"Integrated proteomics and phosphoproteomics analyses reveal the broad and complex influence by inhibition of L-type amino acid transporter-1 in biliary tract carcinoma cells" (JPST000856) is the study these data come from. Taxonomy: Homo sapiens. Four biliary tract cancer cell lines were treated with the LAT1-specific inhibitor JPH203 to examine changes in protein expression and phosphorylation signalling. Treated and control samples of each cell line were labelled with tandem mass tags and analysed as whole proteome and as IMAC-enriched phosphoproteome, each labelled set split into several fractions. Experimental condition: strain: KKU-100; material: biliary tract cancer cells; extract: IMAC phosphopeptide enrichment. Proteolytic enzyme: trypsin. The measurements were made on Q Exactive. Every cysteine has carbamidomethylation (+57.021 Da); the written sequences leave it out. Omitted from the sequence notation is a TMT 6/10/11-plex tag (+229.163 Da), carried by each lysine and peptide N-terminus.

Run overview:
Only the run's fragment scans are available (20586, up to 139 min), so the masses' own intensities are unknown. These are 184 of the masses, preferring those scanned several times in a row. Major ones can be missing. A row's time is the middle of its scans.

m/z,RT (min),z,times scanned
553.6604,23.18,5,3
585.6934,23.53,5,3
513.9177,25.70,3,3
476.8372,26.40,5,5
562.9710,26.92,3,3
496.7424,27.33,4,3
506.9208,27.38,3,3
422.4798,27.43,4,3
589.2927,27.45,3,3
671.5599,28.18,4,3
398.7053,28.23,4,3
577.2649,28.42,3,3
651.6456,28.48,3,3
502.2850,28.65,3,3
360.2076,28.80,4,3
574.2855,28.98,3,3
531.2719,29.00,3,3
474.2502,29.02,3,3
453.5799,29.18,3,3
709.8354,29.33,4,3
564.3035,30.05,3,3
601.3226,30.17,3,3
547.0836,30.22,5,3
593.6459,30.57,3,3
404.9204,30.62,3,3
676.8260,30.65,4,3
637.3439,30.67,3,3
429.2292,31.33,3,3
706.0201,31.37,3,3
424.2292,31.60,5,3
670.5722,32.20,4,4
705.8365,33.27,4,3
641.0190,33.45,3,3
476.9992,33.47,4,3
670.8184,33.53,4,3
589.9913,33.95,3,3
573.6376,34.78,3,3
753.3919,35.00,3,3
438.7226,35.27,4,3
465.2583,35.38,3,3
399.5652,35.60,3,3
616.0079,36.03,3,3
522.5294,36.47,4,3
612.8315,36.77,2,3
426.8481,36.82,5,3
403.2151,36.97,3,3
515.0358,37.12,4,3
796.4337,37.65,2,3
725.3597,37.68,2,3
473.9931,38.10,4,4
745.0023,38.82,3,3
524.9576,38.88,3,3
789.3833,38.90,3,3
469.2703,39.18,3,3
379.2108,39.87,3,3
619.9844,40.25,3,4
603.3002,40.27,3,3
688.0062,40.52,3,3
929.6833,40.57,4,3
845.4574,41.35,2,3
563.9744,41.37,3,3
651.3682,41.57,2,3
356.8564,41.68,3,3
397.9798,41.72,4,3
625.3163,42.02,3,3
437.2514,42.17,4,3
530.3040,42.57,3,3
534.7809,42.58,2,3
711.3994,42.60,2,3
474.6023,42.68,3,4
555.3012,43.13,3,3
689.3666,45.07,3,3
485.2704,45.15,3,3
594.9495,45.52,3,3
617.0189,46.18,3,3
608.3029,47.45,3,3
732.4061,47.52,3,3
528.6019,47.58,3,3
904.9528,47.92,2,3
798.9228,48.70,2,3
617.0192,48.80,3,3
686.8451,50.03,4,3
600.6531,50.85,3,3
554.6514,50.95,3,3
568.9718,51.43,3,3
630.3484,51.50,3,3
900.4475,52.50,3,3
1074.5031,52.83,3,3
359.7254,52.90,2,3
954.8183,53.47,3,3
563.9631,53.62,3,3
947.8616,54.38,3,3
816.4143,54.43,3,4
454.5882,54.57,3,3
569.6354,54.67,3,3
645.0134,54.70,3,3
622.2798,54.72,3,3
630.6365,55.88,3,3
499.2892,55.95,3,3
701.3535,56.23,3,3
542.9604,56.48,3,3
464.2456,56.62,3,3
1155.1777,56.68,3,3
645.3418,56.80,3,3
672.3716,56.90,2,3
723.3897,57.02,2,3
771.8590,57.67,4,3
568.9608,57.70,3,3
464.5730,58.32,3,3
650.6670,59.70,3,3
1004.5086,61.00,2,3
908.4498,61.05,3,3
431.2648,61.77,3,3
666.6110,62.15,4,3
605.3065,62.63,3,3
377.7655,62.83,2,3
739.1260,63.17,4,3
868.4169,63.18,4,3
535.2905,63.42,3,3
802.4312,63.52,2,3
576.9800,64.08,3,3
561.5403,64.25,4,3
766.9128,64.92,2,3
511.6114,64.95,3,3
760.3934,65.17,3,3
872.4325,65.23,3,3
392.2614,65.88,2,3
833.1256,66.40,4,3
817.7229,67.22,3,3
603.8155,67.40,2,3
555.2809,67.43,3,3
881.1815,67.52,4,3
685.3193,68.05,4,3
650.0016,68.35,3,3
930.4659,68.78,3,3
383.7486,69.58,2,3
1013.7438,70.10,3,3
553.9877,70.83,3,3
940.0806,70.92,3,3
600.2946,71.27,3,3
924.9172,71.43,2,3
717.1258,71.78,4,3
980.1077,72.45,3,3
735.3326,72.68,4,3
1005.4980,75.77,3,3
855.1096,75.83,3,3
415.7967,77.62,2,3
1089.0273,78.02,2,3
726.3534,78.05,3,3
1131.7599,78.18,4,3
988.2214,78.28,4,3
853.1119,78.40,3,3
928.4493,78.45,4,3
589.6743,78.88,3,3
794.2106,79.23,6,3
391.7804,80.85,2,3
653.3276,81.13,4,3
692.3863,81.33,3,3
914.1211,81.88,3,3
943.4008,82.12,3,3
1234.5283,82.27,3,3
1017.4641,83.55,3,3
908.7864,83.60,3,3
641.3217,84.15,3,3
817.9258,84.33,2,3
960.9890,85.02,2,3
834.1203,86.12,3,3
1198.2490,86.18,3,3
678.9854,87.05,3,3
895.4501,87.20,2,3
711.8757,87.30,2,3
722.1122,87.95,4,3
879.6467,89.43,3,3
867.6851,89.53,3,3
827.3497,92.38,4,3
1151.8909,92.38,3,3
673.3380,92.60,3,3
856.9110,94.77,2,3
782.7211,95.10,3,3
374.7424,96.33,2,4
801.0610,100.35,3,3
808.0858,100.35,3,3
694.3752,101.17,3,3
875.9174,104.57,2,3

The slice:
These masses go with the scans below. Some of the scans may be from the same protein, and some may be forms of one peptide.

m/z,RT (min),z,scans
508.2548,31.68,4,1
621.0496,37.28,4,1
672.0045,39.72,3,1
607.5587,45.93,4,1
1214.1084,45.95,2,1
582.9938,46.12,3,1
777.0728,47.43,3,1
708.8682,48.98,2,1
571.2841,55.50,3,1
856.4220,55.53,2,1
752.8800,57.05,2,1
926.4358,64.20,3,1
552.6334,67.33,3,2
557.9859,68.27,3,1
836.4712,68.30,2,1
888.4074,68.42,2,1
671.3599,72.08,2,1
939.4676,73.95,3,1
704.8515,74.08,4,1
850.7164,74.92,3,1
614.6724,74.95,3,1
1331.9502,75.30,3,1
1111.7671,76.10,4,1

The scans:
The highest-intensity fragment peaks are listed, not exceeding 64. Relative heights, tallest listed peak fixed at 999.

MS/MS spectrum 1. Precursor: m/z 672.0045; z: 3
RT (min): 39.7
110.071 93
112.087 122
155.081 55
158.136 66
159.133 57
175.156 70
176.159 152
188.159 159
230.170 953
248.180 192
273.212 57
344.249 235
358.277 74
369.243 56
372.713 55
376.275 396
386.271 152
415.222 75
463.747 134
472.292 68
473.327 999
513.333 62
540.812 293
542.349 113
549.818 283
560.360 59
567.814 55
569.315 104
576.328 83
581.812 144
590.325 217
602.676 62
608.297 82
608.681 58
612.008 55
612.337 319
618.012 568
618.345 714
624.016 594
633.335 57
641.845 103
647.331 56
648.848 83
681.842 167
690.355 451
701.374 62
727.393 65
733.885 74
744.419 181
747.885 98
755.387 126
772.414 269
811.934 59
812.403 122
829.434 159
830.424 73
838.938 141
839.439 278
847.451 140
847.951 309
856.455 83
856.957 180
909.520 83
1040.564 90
Assignment: RM(+15.99)SS(+79.97)EGPPRMSPK (0.65); or RM(+15.99)S(+79.97)SEGPPRMSPK (0.25); or RM(+15.99)SSEGPPRMS(+79.97)PK (0.05)
Assigned peaks for the leading candidate: 112.087 = immonium R-NH3, 230.170 = whole tag, 358.277 = a1, 376.275 = y1, 386.271 = b1, 473.327 = y2, 540.812 = y8-H2O(2+), 542.349 = y3-H2O, 549.818 = y8(2+), 560.360 = y3, 648.848 = y10-H3PO4(2+)

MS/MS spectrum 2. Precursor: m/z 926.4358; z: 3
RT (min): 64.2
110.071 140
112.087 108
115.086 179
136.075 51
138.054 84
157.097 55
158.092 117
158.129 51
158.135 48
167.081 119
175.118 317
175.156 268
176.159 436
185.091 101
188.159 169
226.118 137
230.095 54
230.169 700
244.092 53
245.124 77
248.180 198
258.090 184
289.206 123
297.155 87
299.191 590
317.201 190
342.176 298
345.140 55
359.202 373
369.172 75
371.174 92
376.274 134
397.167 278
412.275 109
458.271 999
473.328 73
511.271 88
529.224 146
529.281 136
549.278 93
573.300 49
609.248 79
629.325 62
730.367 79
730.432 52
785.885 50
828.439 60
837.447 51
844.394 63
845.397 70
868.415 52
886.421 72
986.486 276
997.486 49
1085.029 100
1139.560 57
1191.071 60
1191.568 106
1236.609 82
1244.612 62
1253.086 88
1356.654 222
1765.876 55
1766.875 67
Assignment: S(+79.97)PDSCRPQALPCLPSTQDVPSR (0.90)
Assigned peaks: 112.087 = immonium R-NH3, 158.092 = y1-NH3, 175.118 = y1, 230.169 = whole tag, 245.124 = y2-NH3, 297.155 = int PQA, 342.176 = y3-NH3, 345.140 = int TQD, 359.202 = y3, 369.172 = a1, 371.174 = int LPC, 397.167 = b1, 458.271 = y4, 511.271 = b3-H3PO4, 529.224 = int PSTQD, 573.300 = y5, 609.248 = b3, 986.486 = y9, 1085.029 = y19(2+), 1191.071 = y21(2+), 1191.568 = y21(2+) 13C, 1356.654 = y12, 1765.876 = y16, 1766.875 = y16 13C

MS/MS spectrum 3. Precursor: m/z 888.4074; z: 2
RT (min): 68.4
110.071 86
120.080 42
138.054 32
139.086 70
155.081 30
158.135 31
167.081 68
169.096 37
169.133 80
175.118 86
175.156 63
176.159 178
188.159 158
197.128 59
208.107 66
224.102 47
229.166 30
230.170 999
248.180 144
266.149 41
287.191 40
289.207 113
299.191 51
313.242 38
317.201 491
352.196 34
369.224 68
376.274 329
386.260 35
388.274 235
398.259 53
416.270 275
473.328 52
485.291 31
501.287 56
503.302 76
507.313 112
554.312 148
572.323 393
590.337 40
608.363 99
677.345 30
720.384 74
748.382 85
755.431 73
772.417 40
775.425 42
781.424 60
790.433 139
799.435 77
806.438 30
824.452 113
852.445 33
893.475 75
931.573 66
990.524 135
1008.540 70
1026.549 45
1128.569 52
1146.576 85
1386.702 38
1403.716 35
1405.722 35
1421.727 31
Assignment: SVSS(+79.97)PSS(+79.97)FTMK (0.85); or SVSS(+79.97)PS(+79.97)SFTMK (0.05)
Assigned peaks for the leading candidate: 120.080 = immonium F, 230.170 = whole tag, 289.207 = a1, 317.201 = b1, 376.274 = y1, 388.274 = a2, 398.259 = b2-H2O, 416.270 = b2, 485.291 = b3-H2O, 503.302 = b3, 507.313 = y2, 572.323 = b4-H3PO4, 608.363 = y3, 755.431 = y4, 824.452 = y5-H3PO4, 1008.540 = y7-H3PO4

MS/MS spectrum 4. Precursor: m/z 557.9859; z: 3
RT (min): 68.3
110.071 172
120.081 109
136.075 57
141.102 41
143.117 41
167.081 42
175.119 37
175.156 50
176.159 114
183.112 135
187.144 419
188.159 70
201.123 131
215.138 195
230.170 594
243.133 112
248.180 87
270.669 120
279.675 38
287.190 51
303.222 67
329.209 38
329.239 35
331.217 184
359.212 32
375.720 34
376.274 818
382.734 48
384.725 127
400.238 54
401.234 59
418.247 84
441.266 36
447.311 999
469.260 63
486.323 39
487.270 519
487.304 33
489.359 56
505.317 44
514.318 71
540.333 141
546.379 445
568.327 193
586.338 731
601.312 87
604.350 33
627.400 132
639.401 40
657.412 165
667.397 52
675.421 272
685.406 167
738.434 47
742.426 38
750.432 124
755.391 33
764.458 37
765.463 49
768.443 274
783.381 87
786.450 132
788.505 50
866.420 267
Assignment: TSS(+79.97)VVTLEVAK (0.85); or something else (0.15)
Assigned peaks: 183.112 = int VT-H2O, 187.144 = int TL-CO, 201.123 = int VT, 215.138 = int TL, 230.170 = whole tag, 243.133 = int LE, 303.222 = a1, 329.209 = y4-H2O(2+), 331.217 = b1, 376.274 = y1, 400.238 = b2-H2O, 418.247 = b2, 447.311 = y2, 487.270 = b3-H3PO4, 546.379 = y3, 586.338 = b4-H3PO4, 657.412 = y4-H2O, 675.421 = y4, 685.406 = b5-H3PO4, 755.391 = a5, 783.381 = b5, 786.450 = b6-H3PO4, 788.505 = y5, 866.420 = b6-H2O

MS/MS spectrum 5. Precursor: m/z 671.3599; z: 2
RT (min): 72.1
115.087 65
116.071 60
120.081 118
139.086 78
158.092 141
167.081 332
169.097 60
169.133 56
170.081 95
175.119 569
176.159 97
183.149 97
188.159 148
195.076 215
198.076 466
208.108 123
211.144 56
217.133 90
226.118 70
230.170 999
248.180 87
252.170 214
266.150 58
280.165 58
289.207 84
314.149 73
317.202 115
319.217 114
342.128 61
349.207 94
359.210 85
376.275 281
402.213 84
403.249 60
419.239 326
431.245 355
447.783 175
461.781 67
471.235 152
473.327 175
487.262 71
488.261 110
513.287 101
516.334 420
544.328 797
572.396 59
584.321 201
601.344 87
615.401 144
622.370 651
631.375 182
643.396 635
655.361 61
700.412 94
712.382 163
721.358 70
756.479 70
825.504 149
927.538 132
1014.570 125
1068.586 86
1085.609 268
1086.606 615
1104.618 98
Assignment: SGGIVIS(+79.97)PFR (0.99)
Assigned peaks: 120.081 = immonium F, 158.092 = y1-NH3, 175.119 = y1, 230.170 = whole tag, 289.207 = a1, 317.202 = b1, 402.213 = y3-NH3, 403.249 = a3, 419.239 = y3, 431.245 = b3, 488.261 = y4-H3PO4, 516.334 = a4, 544.328 = b4, 601.344 = y5-H3PO4, 615.401 = a5, 622.370 = prec-H3PO4(2+), 643.396 = b5, 700.412 = y6-H3PO4, 756.479 = b6, 825.504 = b7-H3PO4, 927.538 = y9-H3PO4

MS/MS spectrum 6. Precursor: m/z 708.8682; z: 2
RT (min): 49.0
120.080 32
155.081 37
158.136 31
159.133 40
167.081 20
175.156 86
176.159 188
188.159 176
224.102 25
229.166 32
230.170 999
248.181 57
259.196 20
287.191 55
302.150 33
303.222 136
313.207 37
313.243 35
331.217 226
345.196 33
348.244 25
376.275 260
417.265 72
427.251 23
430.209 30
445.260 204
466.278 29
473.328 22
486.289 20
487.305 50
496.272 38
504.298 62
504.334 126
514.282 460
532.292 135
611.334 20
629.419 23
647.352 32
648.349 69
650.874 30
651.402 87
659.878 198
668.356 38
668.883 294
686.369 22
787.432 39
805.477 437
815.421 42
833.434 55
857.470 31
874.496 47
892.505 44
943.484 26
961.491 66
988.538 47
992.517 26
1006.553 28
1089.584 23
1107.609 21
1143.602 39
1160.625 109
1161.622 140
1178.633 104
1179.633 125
Assignment: TNS(+79.97)PGFQK (0.99)
Assigned peaks: 120.080 = immonium F, 155.081 = int PG, 230.170 = whole tag, 302.150 = int PGF, 303.222 = a1, 331.217 = b1, 376.275 = y1, 417.265 = a2, 427.251 = b2-H2O, 430.209 = int PGFQ, 445.260 = b2, 487.305 = y2-NH3, 504.334 = y2, 514.282 = b3-H3PO4, 611.334 = b4-H3PO4, 651.402 = y3, 659.878 = prec-H3PO4(2+), 668.356 = b5-H3PO4, 805.477 = y5, 815.421 = b6-H3PO4, 874.496 = y6-H3PO4, 943.484 = b7-H3PO4, 988.538 = y7-H3PO4

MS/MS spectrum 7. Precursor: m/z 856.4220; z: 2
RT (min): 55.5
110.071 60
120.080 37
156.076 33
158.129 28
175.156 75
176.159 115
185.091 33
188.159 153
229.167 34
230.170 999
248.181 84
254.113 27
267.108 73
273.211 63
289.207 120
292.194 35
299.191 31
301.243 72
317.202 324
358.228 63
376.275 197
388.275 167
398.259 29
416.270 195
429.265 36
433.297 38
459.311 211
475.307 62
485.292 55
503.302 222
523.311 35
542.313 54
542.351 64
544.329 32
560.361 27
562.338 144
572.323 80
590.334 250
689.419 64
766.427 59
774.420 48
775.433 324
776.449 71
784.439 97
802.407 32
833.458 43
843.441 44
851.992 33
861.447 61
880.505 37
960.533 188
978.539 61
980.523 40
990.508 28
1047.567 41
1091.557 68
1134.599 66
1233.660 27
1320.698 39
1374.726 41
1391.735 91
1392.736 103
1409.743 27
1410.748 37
Against scan 3, the neutral mass is about 63.97 Da lighter. Recurring here: that scan's b1, b2, b3 and y1.
Assignment: SVSSPSSFT(+79.97)M(+15.99)K (0.80); or SVSSPSS(+79.97)FTM(+15.99)K (0.20)
Assigned peaks for the leading candidate: 120.080 = immonium F, 230.170 = whole tag, 289.207 = a1, 317.202 = b1, 376.275 = y1, 388.275 = a2, 398.259 = b2-H2O, 416.270 = b2, 459.311 = y2-CH4SO, 475.307 = a3, 485.292 = b3-H2O, 503.302 = b3, 523.311 = y2, 562.338 = a4, 572.323 = b4-H2O, 590.334 = b4, 774.420 = b6, 833.458 = a7, 843.441 = b7-H2O, 861.447 = b7, 990.508 = b8-H2O, 1091.557 = b9-H3PO4

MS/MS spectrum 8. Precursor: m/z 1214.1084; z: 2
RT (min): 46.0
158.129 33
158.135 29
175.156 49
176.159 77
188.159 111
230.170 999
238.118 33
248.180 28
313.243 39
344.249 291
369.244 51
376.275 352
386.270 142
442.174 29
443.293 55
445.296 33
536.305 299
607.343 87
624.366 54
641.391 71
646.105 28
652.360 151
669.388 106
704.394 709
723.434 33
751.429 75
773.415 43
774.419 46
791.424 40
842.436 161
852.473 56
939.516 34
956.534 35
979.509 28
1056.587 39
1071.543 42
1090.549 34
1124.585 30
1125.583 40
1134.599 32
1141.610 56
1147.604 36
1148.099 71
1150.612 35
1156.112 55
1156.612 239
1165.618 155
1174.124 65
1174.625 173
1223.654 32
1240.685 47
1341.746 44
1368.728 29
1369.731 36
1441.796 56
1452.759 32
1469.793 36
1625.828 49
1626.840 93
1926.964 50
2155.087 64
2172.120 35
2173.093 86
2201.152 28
Assignment: RGPEVTSQGVQTSS(+79.97)PACK (0.60); or RGPEVTSQGVQTS(+79.97)SPACK (0.40)
Assigned peaks for the leading candidate: 230.170 = whole tag, 376.275 = y1, 386.270 = b1, 443.293 = b2, 536.305 = y2, 607.343 = y3, 641.391 = a4, 652.360 = b4-NH3, 669.388 = b4, 704.394 = y4, 751.429 = b5-NH3, 773.415 = y5-H3PO4, 852.473 = b6-NH3, 939.516 = b7-NH3, 956.534 = b7, 1124.585 = b9-NH3, 1125.583 = b9-NH3 13C, 1141.610 = b9, 1223.654 = b10-NH3, 1240.685 = b10, 1441.796 = a12, 1452.759 = b12-NH3, 1469.793 = b12, 1625.828 = b14-H3PO4, 1626.840 = b14-H3PO4 13C

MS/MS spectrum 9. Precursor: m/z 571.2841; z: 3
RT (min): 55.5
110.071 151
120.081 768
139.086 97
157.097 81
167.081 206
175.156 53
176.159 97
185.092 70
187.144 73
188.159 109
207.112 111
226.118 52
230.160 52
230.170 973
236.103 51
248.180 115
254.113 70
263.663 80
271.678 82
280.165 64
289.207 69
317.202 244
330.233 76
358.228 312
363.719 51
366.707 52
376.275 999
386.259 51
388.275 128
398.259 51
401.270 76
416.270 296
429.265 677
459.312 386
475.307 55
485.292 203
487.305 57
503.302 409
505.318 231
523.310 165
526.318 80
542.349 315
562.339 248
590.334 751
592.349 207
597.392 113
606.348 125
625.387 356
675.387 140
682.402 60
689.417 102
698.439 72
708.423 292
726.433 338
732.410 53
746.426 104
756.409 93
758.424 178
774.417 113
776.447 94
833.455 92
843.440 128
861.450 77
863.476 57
Against scan 3, the neutral mass is about 63.97 Da lighter. Recurring here: scan 3's b1, b2, b3 and y1.
Assignment: SVSSPSSFT(+79.97)M(+15.99)K (0.95)
Assigned peaks: 120.081 = immonium F, 230.170 = whole tag, 289.207 = a1, 317.202 = b1, 376.275 = y1, 388.275 = a2, 398.259 = b2-H2O, 416.270 = b2, 459.312 = y2-CH4SO, 475.307 = a3, 485.292 = b3-H2O, 503.302 = b3, 523.310 = y2, 562.339 = a4, 590.334 = b4, 606.348 = y3-H3PO4, 746.426 = a6, 756.409 = b6-H2O, 774.417 = b6, 833.455 = a7, 843.440 = b7-H2O, 861.450 = b7

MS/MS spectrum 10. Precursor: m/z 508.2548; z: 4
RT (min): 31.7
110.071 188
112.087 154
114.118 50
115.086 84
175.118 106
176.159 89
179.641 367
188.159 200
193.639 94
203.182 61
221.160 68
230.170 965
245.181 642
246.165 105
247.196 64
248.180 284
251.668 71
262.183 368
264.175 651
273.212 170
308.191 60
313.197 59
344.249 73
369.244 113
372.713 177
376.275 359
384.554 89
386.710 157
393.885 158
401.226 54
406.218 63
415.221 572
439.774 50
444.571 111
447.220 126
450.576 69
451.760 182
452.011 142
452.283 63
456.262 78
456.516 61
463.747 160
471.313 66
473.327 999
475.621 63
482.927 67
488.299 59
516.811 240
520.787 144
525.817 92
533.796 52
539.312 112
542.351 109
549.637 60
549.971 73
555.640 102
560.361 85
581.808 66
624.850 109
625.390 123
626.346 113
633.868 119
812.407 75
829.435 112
Assignment: RM(+15.99)SSEGPPRM(+15.99)S(+79.97)PK (0.85); or RM(+15.99)SS(+79.97)EGPPRM(+15.99)SPK (0.05); or RM(+15.99)S(+79.97)SEGPPRM(+15.99)SPK (0.05)
Assigned peaks for the leading candidate: 112.087 = immonium R-NH3, 193.639 = b1(2+), 230.170 = whole tag, 376.275 = y1, 415.221 = b9(3+), 447.220 = b6(2+), 473.327 = y2, 542.351 = y3-H3PO4, 829.435 = b6-CH4SO

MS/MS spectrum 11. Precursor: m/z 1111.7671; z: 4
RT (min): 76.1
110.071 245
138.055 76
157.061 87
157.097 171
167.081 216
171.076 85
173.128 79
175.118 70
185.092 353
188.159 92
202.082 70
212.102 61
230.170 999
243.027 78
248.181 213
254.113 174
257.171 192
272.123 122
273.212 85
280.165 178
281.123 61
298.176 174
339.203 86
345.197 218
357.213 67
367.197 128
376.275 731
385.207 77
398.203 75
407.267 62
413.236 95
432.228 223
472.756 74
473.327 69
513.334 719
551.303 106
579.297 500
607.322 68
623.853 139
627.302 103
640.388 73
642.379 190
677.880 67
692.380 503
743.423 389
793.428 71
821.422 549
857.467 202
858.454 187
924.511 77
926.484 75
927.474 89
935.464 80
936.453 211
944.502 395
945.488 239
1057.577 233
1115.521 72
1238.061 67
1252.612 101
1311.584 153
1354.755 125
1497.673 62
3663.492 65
Assignment: DSFIENS(+79.97)SSNCTSGSSKPNSPSIS(+79.97)PSILSNTEHK as its M+1 isotope (0.10); or DSFIENS(+79.97)SSNCTSGSSKPNS(+79.97)PSISPSILSNTEHK as its M+1 isotope (0.10); or DSFIENSS(+79.97)SNCTSGSSKPNSPSIS(+79.97)PSILSNTEHK as its M+1 isotope (0.05); or DSFIENSS(+79.97)SNCTSGSSKPNS(+79.97)PSISPSILSNTEHK as its M+1 isotope (0.05); or something else (0.70)
Assigned peaks for the leading candidate: 110.071 = immonium H, 157.097 = int SP-CO, 167.081 = int SP-H2O, 185.092 = int SP, 202.082 = int SN, 212.102 = int PN, 230.170 = whole tag, 254.113 = int SPS-H2O, 257.171 = y2(2+), 272.123 = int SPS, 280.165 = int PSI-H2O, 298.176 = int PSI, 345.197 = b1, 376.275 = y1, 385.207 = int SPSI, 432.228 = b2, 472.756 = y6(2+), 513.334 = y2, 551.303 = a3, 579.297 = b3, 642.379 = y3, 677.880 = y10(2+), 692.380 = b4, 743.423 = y4, 793.428 = a5, 821.422 = b5, 857.467 = y5, 926.484 = y6-H2O, 927.474 = y6-NH3, 935.464 = b6, 944.502 = y6, 1057.577 = y7, 1354.755 = y10

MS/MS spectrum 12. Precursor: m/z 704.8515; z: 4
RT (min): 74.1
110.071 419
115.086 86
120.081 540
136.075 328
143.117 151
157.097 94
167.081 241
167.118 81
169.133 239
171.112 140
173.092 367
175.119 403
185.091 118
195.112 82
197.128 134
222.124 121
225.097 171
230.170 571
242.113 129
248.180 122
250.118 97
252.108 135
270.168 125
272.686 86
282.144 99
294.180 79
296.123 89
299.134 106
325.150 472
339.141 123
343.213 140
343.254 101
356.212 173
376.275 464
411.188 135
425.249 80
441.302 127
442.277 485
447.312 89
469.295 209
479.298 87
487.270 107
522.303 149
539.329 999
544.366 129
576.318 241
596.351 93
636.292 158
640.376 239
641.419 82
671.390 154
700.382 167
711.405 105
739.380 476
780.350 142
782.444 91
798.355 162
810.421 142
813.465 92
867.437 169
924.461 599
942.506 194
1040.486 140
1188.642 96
Assignment: GS(+79.97)ISSGLEFVSHNPPSEAATPPVAR (0.85); or something else (0.15)
Assigned peaks: 110.071 = immonium H, 120.081 = immonium F, 175.119 = y1, 230.170 = whole tag, 270.168 = y5(2+), 282.144 = int PPS, 294.180 = int PPV, 339.141 = int SHN, 356.212 = y7(2+), 411.188 = int PPSE, 425.249 = y4-NH3, 442.277 = y4, 469.295 = b3-H3PO4, 522.303 = y5-NH3, 539.329 = y5, 636.292 = b4-H2O, 640.376 = y6, 700.382 = b6-H3PO4, 780.350 = b6-H2O, 782.444 = y8, 798.355 = b6, 813.465 = b7-H3PO4, 942.506 = b8-H3PO4, 1040.486 = b8, 1188.642 = b10-H3PO4

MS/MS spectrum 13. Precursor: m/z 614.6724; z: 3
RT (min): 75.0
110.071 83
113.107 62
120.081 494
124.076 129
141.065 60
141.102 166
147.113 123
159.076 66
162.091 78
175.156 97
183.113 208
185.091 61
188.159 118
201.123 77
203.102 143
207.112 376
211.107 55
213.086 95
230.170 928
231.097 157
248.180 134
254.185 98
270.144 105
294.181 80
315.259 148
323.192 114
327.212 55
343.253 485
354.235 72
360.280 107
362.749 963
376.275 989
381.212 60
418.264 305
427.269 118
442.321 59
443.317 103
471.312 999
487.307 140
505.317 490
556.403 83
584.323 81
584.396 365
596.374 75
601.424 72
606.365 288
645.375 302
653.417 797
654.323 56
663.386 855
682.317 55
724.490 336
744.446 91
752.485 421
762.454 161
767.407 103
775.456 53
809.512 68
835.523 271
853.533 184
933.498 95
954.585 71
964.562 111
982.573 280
Assignment: LQLS(+79.97)VTEVGTEK (0.99)
Assigned peaks: 141.065 = int GT-H2O, 159.076 = int GT, 183.113 = int VT-H2O, 201.123 = int VT, 203.102 = int TE-CO, 213.086 = int TE-H2O, 230.170 = whole tag, 231.097 = int TE, 315.259 = a1, 323.192 = y4-H2O(2+), 343.253 = b1, 376.275 = y1, 443.317 = a2, 471.312 = b2, 487.307 = y2-H2O, 505.317 = y2, 556.403 = a3, 584.396 = b3, 606.365 = y3, 645.375 = y4-H2O, 653.417 = b4-H3PO4, 663.386 = y4, 744.446 = y5-H2O, 752.485 = b5-H3PO4, 762.454 = y5, 853.533 = b6-H3PO4, 933.498 = b6-H2O, 982.573 = b7-H3PO4

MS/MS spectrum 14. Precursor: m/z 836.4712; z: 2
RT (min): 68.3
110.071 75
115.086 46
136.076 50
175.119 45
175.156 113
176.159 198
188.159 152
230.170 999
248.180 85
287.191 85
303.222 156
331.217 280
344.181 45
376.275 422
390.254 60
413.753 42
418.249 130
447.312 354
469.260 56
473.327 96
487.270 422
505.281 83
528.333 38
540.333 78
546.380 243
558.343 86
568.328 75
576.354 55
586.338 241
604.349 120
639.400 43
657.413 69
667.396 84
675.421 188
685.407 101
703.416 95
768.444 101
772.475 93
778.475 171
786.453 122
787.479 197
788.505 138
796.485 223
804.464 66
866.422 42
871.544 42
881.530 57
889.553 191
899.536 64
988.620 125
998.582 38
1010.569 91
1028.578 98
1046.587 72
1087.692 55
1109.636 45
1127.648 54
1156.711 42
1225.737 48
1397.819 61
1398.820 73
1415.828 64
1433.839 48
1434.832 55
The same neutral mass as scan 4, at another charge and at about the same time. Shared peaks include that scan's b1, b2, y1, y2, y3, y4 and y5.
Assignment: TSS(+79.97)VVTLEVAK (0.95)
Assigned peaks: 230.170 = whole tag, 303.222 = a1, 331.217 = b1, 344.181 = int TLE, 376.275 = y1, 390.254 = a2, 418.249 = b2, 447.312 = y2, 487.270 = b3-H3PO4, 546.380 = y3, 586.338 = b4-H3PO4, 657.413 = y4-H2O, 675.421 = y4, 685.407 = b5-H3PO4, 786.453 = b6-H3PO4, 787.479 = prec-H3PO4(2+), 788.505 = y5, 866.422 = b6-H2O, 871.544 = y6-H2O, 889.553 = y6, 899.536 = b7-H3PO4, 988.620 = y7, 1028.578 = b8-H3PO4, 1087.692 = y8, 1127.648 = b9-H3PO4, 1156.711 = y9-H3PO4

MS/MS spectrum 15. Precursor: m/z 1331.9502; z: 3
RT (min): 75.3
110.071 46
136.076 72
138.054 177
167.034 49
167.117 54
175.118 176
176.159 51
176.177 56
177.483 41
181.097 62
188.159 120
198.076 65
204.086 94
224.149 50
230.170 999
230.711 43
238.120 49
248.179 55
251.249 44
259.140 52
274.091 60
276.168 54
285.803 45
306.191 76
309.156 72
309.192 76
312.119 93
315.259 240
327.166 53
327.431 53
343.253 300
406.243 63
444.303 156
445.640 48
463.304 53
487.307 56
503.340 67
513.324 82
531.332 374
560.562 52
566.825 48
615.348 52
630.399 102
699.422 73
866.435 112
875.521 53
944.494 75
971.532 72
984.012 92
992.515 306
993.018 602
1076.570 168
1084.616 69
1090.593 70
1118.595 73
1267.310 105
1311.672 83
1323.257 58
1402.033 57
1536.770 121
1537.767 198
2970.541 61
Assignment: ITSVS(+79.97)TGNLCTEEQT(+79.97)PPPRPEAYPIPTQTYTR (0.50); or ITSVST(+79.97)GNLCTEEQT(+79.97)PPPRPEAYPIPTQTYTR (0.20); or ITSVS(+79.97)TGNLCT(+79.97)EEQTPPPRPEAYPIPTQTYTR (0.10); or ITSVST(+79.97)GNLCT(+79.97)EEQTPPPRPEAYPIPTQTYTR (0.05)
Assigned peaks for the leading candidate: 136.076 = immonium Y, 175.118 = y1, 230.170 = whole tag, 259.140 = y2-NH3, 276.168 = y2, 309.156 = int PTQ-H2O, 315.259 = a1, 327.166 = int PTQ, 343.253 = b1, 444.303 = b2, 503.340 = a3, 513.324 = b3-H2O, 531.332 = b3, 630.399 = b4, 699.422 = b5-H3PO4, 866.435 = y7, 971.532 = b8-H3PO4, 992.515 = y17(2+), 993.018 = y17(2+) 13C, 1076.570 = y9, 1084.616 = b9-H3PO4, 1536.770 = y13, 1537.767 = y13 13C

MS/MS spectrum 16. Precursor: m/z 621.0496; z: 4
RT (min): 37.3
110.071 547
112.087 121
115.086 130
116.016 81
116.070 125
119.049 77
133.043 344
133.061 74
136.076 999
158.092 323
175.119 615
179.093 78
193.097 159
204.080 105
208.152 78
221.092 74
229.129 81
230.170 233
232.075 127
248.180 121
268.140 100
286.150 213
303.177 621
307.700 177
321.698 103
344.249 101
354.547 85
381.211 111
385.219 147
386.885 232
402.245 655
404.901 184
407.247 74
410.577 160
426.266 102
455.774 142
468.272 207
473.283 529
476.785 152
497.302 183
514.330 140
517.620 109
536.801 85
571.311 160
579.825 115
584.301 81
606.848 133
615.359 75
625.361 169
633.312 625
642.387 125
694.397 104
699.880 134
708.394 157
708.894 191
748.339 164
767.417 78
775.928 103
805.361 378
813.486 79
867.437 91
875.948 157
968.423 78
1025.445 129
Assignment: RGAQPGRHS(+79.97)VTGYGDCAVGAR (0.95); or RGAQPGRHSVT(+79.97)GYGDCAVGAR (0.05)
Assigned peaks for the leading candidate: 110.071 = immonium H, 112.087 = immonium R-NH3, 133.043 = immonium C(cam), 136.076 = immonium Y, 158.092 = y1-NH3, 175.119 = y1, 193.097 = int GY-CO, 204.080 = int CA-CO, 221.092 = int GY, 229.129 = y2-NH3, 230.170 = whole tag, 232.075 = int CA, 286.150 = y3-NH3, 303.177 = y3, 321.698 = b4(2+), 385.219 = y4-NH3, 402.245 = y4, 426.266 = b2-NH3, 468.272 = b7-NH3(2+), 473.283 = y5, 476.785 = b7(2+), 497.302 = b3-NH3, 514.330 = b3, 536.801 = b8-NH3(2+), 579.825 = b9-H3PO4(2+), 625.361 = b4-NH3, 633.312 = y6, 642.387 = b4, 708.394 = b12-H3PO4(2+), 708.894 = b12-H3PO4(2+) 13C, 748.339 = y7, 805.361 = y8, 875.948 = b15-H3PO4(2+), 968.423 = y9, 1025.445 = y10

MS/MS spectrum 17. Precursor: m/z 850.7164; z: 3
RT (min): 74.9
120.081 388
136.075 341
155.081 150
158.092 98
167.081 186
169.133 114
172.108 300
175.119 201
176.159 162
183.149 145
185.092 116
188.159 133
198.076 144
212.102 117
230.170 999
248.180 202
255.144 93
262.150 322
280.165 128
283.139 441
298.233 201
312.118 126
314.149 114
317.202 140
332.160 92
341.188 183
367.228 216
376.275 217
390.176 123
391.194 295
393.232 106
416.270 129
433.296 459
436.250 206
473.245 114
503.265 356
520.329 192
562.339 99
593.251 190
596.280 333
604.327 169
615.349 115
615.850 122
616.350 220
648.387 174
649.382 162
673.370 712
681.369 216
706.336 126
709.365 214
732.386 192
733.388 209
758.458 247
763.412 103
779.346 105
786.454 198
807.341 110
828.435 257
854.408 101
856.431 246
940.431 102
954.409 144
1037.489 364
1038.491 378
Assignment: HS(+79.97)CIFPGQYNPSFISDESR (0.99)
Assigned peaks: 120.081 = immonium F, 136.075 = immonium Y, 158.092 = y1-NH3, 175.119 = y1, 230.170 = whole tag, 262.150 = y2, 283.139 = int PGQ, 314.149 = int PSF-H2O, 332.160 = int PSF, 367.228 = b1, 391.194 = y3, 436.250 = b2-H3PO4, 593.251 = y5, 596.280 = b3-H3PO4, 706.336 = y6, 709.365 = b4-H3PO4, 779.346 = a4, 807.341 = b4, 856.431 = b5-H3PO4, 940.431 = y8, 954.409 = b5, 1037.489 = y9, 1038.491 = y9 13C

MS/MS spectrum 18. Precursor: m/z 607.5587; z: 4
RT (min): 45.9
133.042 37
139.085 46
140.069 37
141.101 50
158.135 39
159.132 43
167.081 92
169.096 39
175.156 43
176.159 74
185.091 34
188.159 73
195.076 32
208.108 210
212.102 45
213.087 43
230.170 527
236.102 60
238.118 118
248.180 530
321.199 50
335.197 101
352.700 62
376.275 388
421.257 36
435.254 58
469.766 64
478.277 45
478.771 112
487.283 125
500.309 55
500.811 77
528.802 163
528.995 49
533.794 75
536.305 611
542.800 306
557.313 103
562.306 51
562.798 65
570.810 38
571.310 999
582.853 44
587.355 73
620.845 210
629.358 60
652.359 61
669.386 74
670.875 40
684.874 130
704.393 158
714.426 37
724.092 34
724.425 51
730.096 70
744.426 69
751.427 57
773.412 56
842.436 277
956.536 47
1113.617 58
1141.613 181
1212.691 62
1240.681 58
Assignment: RGPEVTSQGVQTSS(+79.97)PACK (0.80); or RGPEVTSQGVQTS(+79.97)SPACK (0.10); or RGPEVTSQGVQT(+79.97)SSPACK (0.10)
Assigned peaks for the leading candidate: 133.042 = immonium C(cam), 141.101 = int PA-CO, 169.096 = int PA, 230.170 = whole tag, 335.197 = b4(2+), 352.700 = y4(2+), 376.275 = y1, 435.254 = b6(2+), 469.766 = b7-H2O(2+), 478.771 = b7(2+), 533.794 = b8-H2O(2+), 536.305 = y2, 542.800 = b8(2+), 562.306 = b9-H2O(2+), 562.798 = b9-NH3(2+), 571.310 = b9(2+), 620.845 = b10(2+), 652.359 = b4-NH3, 669.386 = b4, 684.874 = b11(2+), 704.393 = y4, 751.427 = b5-NH3, 773.412 = y5-H3PO4, 956.536 = b7, 1113.617 = a9, 1141.613 = b9, 1212.691 = a10, 1240.681 = b10

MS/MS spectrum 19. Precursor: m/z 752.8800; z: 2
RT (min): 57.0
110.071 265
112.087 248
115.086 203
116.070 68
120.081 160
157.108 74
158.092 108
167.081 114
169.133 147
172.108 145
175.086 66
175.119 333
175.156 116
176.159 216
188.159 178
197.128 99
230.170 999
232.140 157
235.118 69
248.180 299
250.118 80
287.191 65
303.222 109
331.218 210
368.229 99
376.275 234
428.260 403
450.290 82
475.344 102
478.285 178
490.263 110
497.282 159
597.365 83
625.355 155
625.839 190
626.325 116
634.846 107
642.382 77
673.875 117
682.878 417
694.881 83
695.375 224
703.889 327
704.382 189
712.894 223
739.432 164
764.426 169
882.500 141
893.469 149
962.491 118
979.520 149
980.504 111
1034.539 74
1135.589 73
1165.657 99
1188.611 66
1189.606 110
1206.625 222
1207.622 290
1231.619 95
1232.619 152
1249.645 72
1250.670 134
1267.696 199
Assignment: TFFRES(+79.97)PVGR (0.99)
Assigned peaks: 112.087 = immonium R-NH3, 120.081 = immonium F, 157.108 = y1-H2O, 158.092 = y1-NH3, 175.119 = y1, 230.170 = whole tag, 232.140 = y2, 303.222 = a1, 331.218 = b1, 428.260 = y4, 450.290 = a2, 478.285 = b2, 490.263 = b6-H3PO4(2+), 497.282 = y5-H3PO4, 625.355 = b3, 626.325 = y6-H3PO4, 703.889 = prec-H3PO4(2+), 764.426 = b4-NH3, 893.469 = b5-NH3, 979.520 = b6-H3PO4

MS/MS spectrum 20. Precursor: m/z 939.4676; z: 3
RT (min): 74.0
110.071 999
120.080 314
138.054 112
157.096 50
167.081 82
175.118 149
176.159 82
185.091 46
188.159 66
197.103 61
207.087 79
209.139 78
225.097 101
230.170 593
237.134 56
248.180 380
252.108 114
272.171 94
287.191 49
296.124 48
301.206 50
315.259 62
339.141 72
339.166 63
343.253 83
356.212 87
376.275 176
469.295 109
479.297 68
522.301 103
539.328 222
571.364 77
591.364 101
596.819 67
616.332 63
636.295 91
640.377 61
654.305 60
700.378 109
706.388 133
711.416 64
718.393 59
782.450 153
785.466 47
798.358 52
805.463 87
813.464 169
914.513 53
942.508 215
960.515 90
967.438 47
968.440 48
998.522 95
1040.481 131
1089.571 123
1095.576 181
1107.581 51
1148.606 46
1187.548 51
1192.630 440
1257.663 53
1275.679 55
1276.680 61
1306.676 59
The same neutral mass as scan 12, in a different charge state and at about the same time. Shared peaks include that scan's b6, b8, y1, y5, y6, y7(2+) and y8.
Assignment: GS(+79.97)ISSGLEFVSHNPPSEAATPPVAR (0.90); or GSIS(+79.97)SGLEFVSHNPPSEAATPPVAR (0.05)
Assigned peaks for the leading candidate: 110.071 = immonium H, 120.080 = immonium F, 157.096 = int PS-CO, 167.081 = int PS-H2O, 175.118 = y1, 185.091 = int PS, 197.103 = int SH-CO, 207.087 = int SH-H2O, 225.097 = int SH, 230.170 = whole tag, 252.108 = int HN, 287.191 = b1, 339.141 = int SHN, 356.212 = y7(2+), 469.295 = b3-H3PO4, 522.301 = y5-NH3, 539.328 = y5, 596.819 = y12(2+), 636.295 = b4-H2O, 640.377 = y6, 654.305 = b4, 700.378 = b6-H3PO4, 711.416 = y7, 782.450 = y8, 798.358 = b6, 813.464 = b7-H3PO4, 942.508 = b8-H3PO4, 998.522 = y10, 1040.481 = b8, 1089.571 = b9-H3PO4, 1095.576 = y11, 1187.548 = b9, 1192.630 = y12, 1275.679 = b11-H3PO4, 1276.680 = b11-H3PO4 13C, 1306.676 = y13

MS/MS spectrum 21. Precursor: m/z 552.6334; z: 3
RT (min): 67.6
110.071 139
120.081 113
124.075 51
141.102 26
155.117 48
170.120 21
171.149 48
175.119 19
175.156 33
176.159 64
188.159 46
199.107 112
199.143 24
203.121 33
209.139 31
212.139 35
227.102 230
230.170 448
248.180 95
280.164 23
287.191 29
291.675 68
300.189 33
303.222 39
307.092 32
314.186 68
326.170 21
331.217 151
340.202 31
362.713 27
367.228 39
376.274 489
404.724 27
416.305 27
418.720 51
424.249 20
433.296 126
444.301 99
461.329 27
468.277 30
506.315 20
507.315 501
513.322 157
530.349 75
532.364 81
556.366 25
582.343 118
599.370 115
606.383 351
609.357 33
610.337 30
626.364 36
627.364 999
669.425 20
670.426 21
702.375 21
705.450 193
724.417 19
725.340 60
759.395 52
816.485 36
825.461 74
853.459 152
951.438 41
Assignment: TIS(+79.97)NPEVVMK (0.99)
Assigned peaks: 171.149 = int VV-CO, 199.107 = int PE-CO, 199.143 = int VV, 227.102 = int PE, 230.170 = whole tag, 303.222 = a1, 326.170 = int PEV, 331.217 = b1, 376.274 = y1, 416.305 = a2, 444.301 = b2, 507.315 = y2, 513.322 = b3-H3PO4, 606.383 = y3, 627.364 = b4-H3PO4, 705.450 = y4, 724.417 = b5-H3PO4, 725.340 = b4, 816.485 = y5-H2O, 853.459 = b6-H3PO4, 951.438 = b6

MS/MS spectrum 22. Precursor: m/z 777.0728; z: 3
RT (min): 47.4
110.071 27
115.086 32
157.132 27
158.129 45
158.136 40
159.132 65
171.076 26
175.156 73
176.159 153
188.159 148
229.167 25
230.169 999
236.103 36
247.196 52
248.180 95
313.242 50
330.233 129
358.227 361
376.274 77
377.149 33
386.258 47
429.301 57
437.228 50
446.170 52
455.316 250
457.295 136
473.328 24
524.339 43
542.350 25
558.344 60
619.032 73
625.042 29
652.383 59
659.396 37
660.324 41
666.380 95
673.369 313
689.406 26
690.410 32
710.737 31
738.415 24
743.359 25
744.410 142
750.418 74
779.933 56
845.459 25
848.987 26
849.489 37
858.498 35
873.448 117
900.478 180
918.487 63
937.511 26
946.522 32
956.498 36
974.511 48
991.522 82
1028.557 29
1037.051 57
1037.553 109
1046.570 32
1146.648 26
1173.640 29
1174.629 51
Assignment: QVTDAETKPKS(+79.97)PCT (0.90)
Assigned peaks: 230.169 = whole tag, 330.233 = a1, 358.227 = b1, 377.149 = y3, 429.301 = a2, 446.170 = y4-H3PO4, 457.295 = b2, 558.344 = b3, 666.380 = b8(2+), 673.369 = b4, 744.410 = b5, 779.933 = y10-H3PO4(2+), 845.459 = a6, 873.448 = b6, 900.478 = y6-H3PO4, 937.511 = y13-H3PO4(2+)

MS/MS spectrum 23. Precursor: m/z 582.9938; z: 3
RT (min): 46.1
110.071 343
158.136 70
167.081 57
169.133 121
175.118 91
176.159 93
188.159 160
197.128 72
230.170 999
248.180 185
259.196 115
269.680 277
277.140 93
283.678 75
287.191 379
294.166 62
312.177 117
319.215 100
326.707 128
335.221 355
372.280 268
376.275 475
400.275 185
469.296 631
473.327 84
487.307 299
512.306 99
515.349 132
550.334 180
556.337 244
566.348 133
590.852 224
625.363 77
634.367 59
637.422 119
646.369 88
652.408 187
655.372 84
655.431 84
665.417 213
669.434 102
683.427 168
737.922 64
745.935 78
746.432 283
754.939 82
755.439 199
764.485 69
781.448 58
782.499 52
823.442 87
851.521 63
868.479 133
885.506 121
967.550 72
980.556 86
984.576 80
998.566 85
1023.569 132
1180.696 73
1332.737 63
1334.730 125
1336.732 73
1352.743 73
Assignment: GIS(+79.97)PVVSEHRK (0.99)
Assigned peaks: 110.071 = immonium H, 169.133 = int PV-CO, 197.128 = int PV, 230.170 = whole tag, 259.196 = a1, 287.191 = b1, 294.166 = int HR, 326.707 = y3-NH3(2+), 335.221 = y3(2+), 372.280 = a2, 376.275 = y1, 400.275 = b2, 469.296 = b3-H3PO4, 515.349 = y2-NH3, 550.334 = prec-H3PO4(3+), 566.348 = b4-H3PO4, 590.852 = y8(2+), 625.363 = y9-H3PO4(2+), 652.408 = y3-NH3, 665.417 = b5-H3PO4, 669.434 = y3, 764.485 = b6-H3PO4, 781.448 = y4-NH3, 851.521 = b7-H3PO4, 868.479 = y5-NH3, 885.506 = y5, 967.550 = y6-NH3, 980.556 = b8-H3PO4, 984.576 = y6, 1180.696 = y8

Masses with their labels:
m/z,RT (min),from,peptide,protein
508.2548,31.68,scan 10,RM(+15.99)SSEGPPRM(+15.99)S(+79.97)PK (site uncertain),ATXN2
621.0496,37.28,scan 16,RGAQPGRHS(+79.97)VTGYGDCAVGAR (site uncertain),AJUBA
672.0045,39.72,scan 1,RM(+15.99)SS(+79.97)EGPPRMSPK (site uncertain),ATXN2
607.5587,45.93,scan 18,RGPEVTSQGVQTSS(+79.97)PACK (site uncertain),ATXN2
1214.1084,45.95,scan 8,RGPEVTSQGVQTSS(+79.97)PACK (site uncertain),ATXN2
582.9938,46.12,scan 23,GIS(+79.97)PVVSEHRK,ATXN2
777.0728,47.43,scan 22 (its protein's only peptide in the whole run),QVTDAETKPKS(+79.97)PCT,BUB3 (rests on one peptide)
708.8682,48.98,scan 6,TNS(+79.97)PGFQK,RBM26
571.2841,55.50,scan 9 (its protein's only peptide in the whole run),SVSSPSSFT(+79.97)M(+15.99)K,PTPRM (rests on one peptide)
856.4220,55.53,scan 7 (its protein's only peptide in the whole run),SVSSPSSFT(+79.97)M(+15.99)K (site uncertain),PTPRM (rests on one peptide)
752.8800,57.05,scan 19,TFFRES(+79.97)PVGR,PPHLN1
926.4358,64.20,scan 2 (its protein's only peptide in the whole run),S(+79.97)PDSCRPQALPCLPSTQDVPSR,INVS (rests on one peptide)
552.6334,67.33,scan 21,TIS(+79.97)NPEVVMK,AFDN
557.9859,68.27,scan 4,TSS(+79.97)VVTLEVAK,AFDN
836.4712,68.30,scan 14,TSS(+79.97)VVTLEVAK,AFDN
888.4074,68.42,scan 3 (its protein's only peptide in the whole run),SVSS(+79.97)PSS(+79.97)FTMK (site uncertain),PTPRM (rests on one peptide)
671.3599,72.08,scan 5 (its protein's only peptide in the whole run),SGGIVIS(+79.97)PFR,CCDC6 (rests on one peptide)
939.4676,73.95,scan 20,GS(+79.97)ISSGLEFVSHNPPSEAATPPVAR (site uncertain),ATXN2
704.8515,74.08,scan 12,GS(+79.97)ISSGLEFVSHNPPSEAATPPVAR,ATXN2
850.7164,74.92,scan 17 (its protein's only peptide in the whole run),HS(+79.97)CIFPGQYNPSFISDESR,HEG1 (rests on one peptide)
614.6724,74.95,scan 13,LQLS(+79.97)VTEVGTEK,AFDN
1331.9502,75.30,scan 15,ITSVS(+79.97)TGNLCTEEQT(+79.97)PPPRPEAYPIPTQTYTR (site uncertain),AFDN
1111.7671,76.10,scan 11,DSFIENS(+79.97)SSNCTSGSSKPNSPSIS(+79.97)PSILSNTEHK as its M+1 isotope (only a guess),"ATXN2, if the peptide is right"

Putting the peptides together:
- Scans 1, 8, 10, 12, 18, 20 and 23: 4 peptides of Ataxin-2 (ATXN2, Q99700). These scans cover residues 614-626, 641-665, 782-792 and 876-893 of its 1313 residues. Scan 11 may belong here too.
- Scans 4, 13, 14, 15 and 21: 4 peptides of Afadin (AFDN, P55196). These scans cover residues 214-223, 421-432, 1081-1091 and 1197-1228 of its 1824 residues.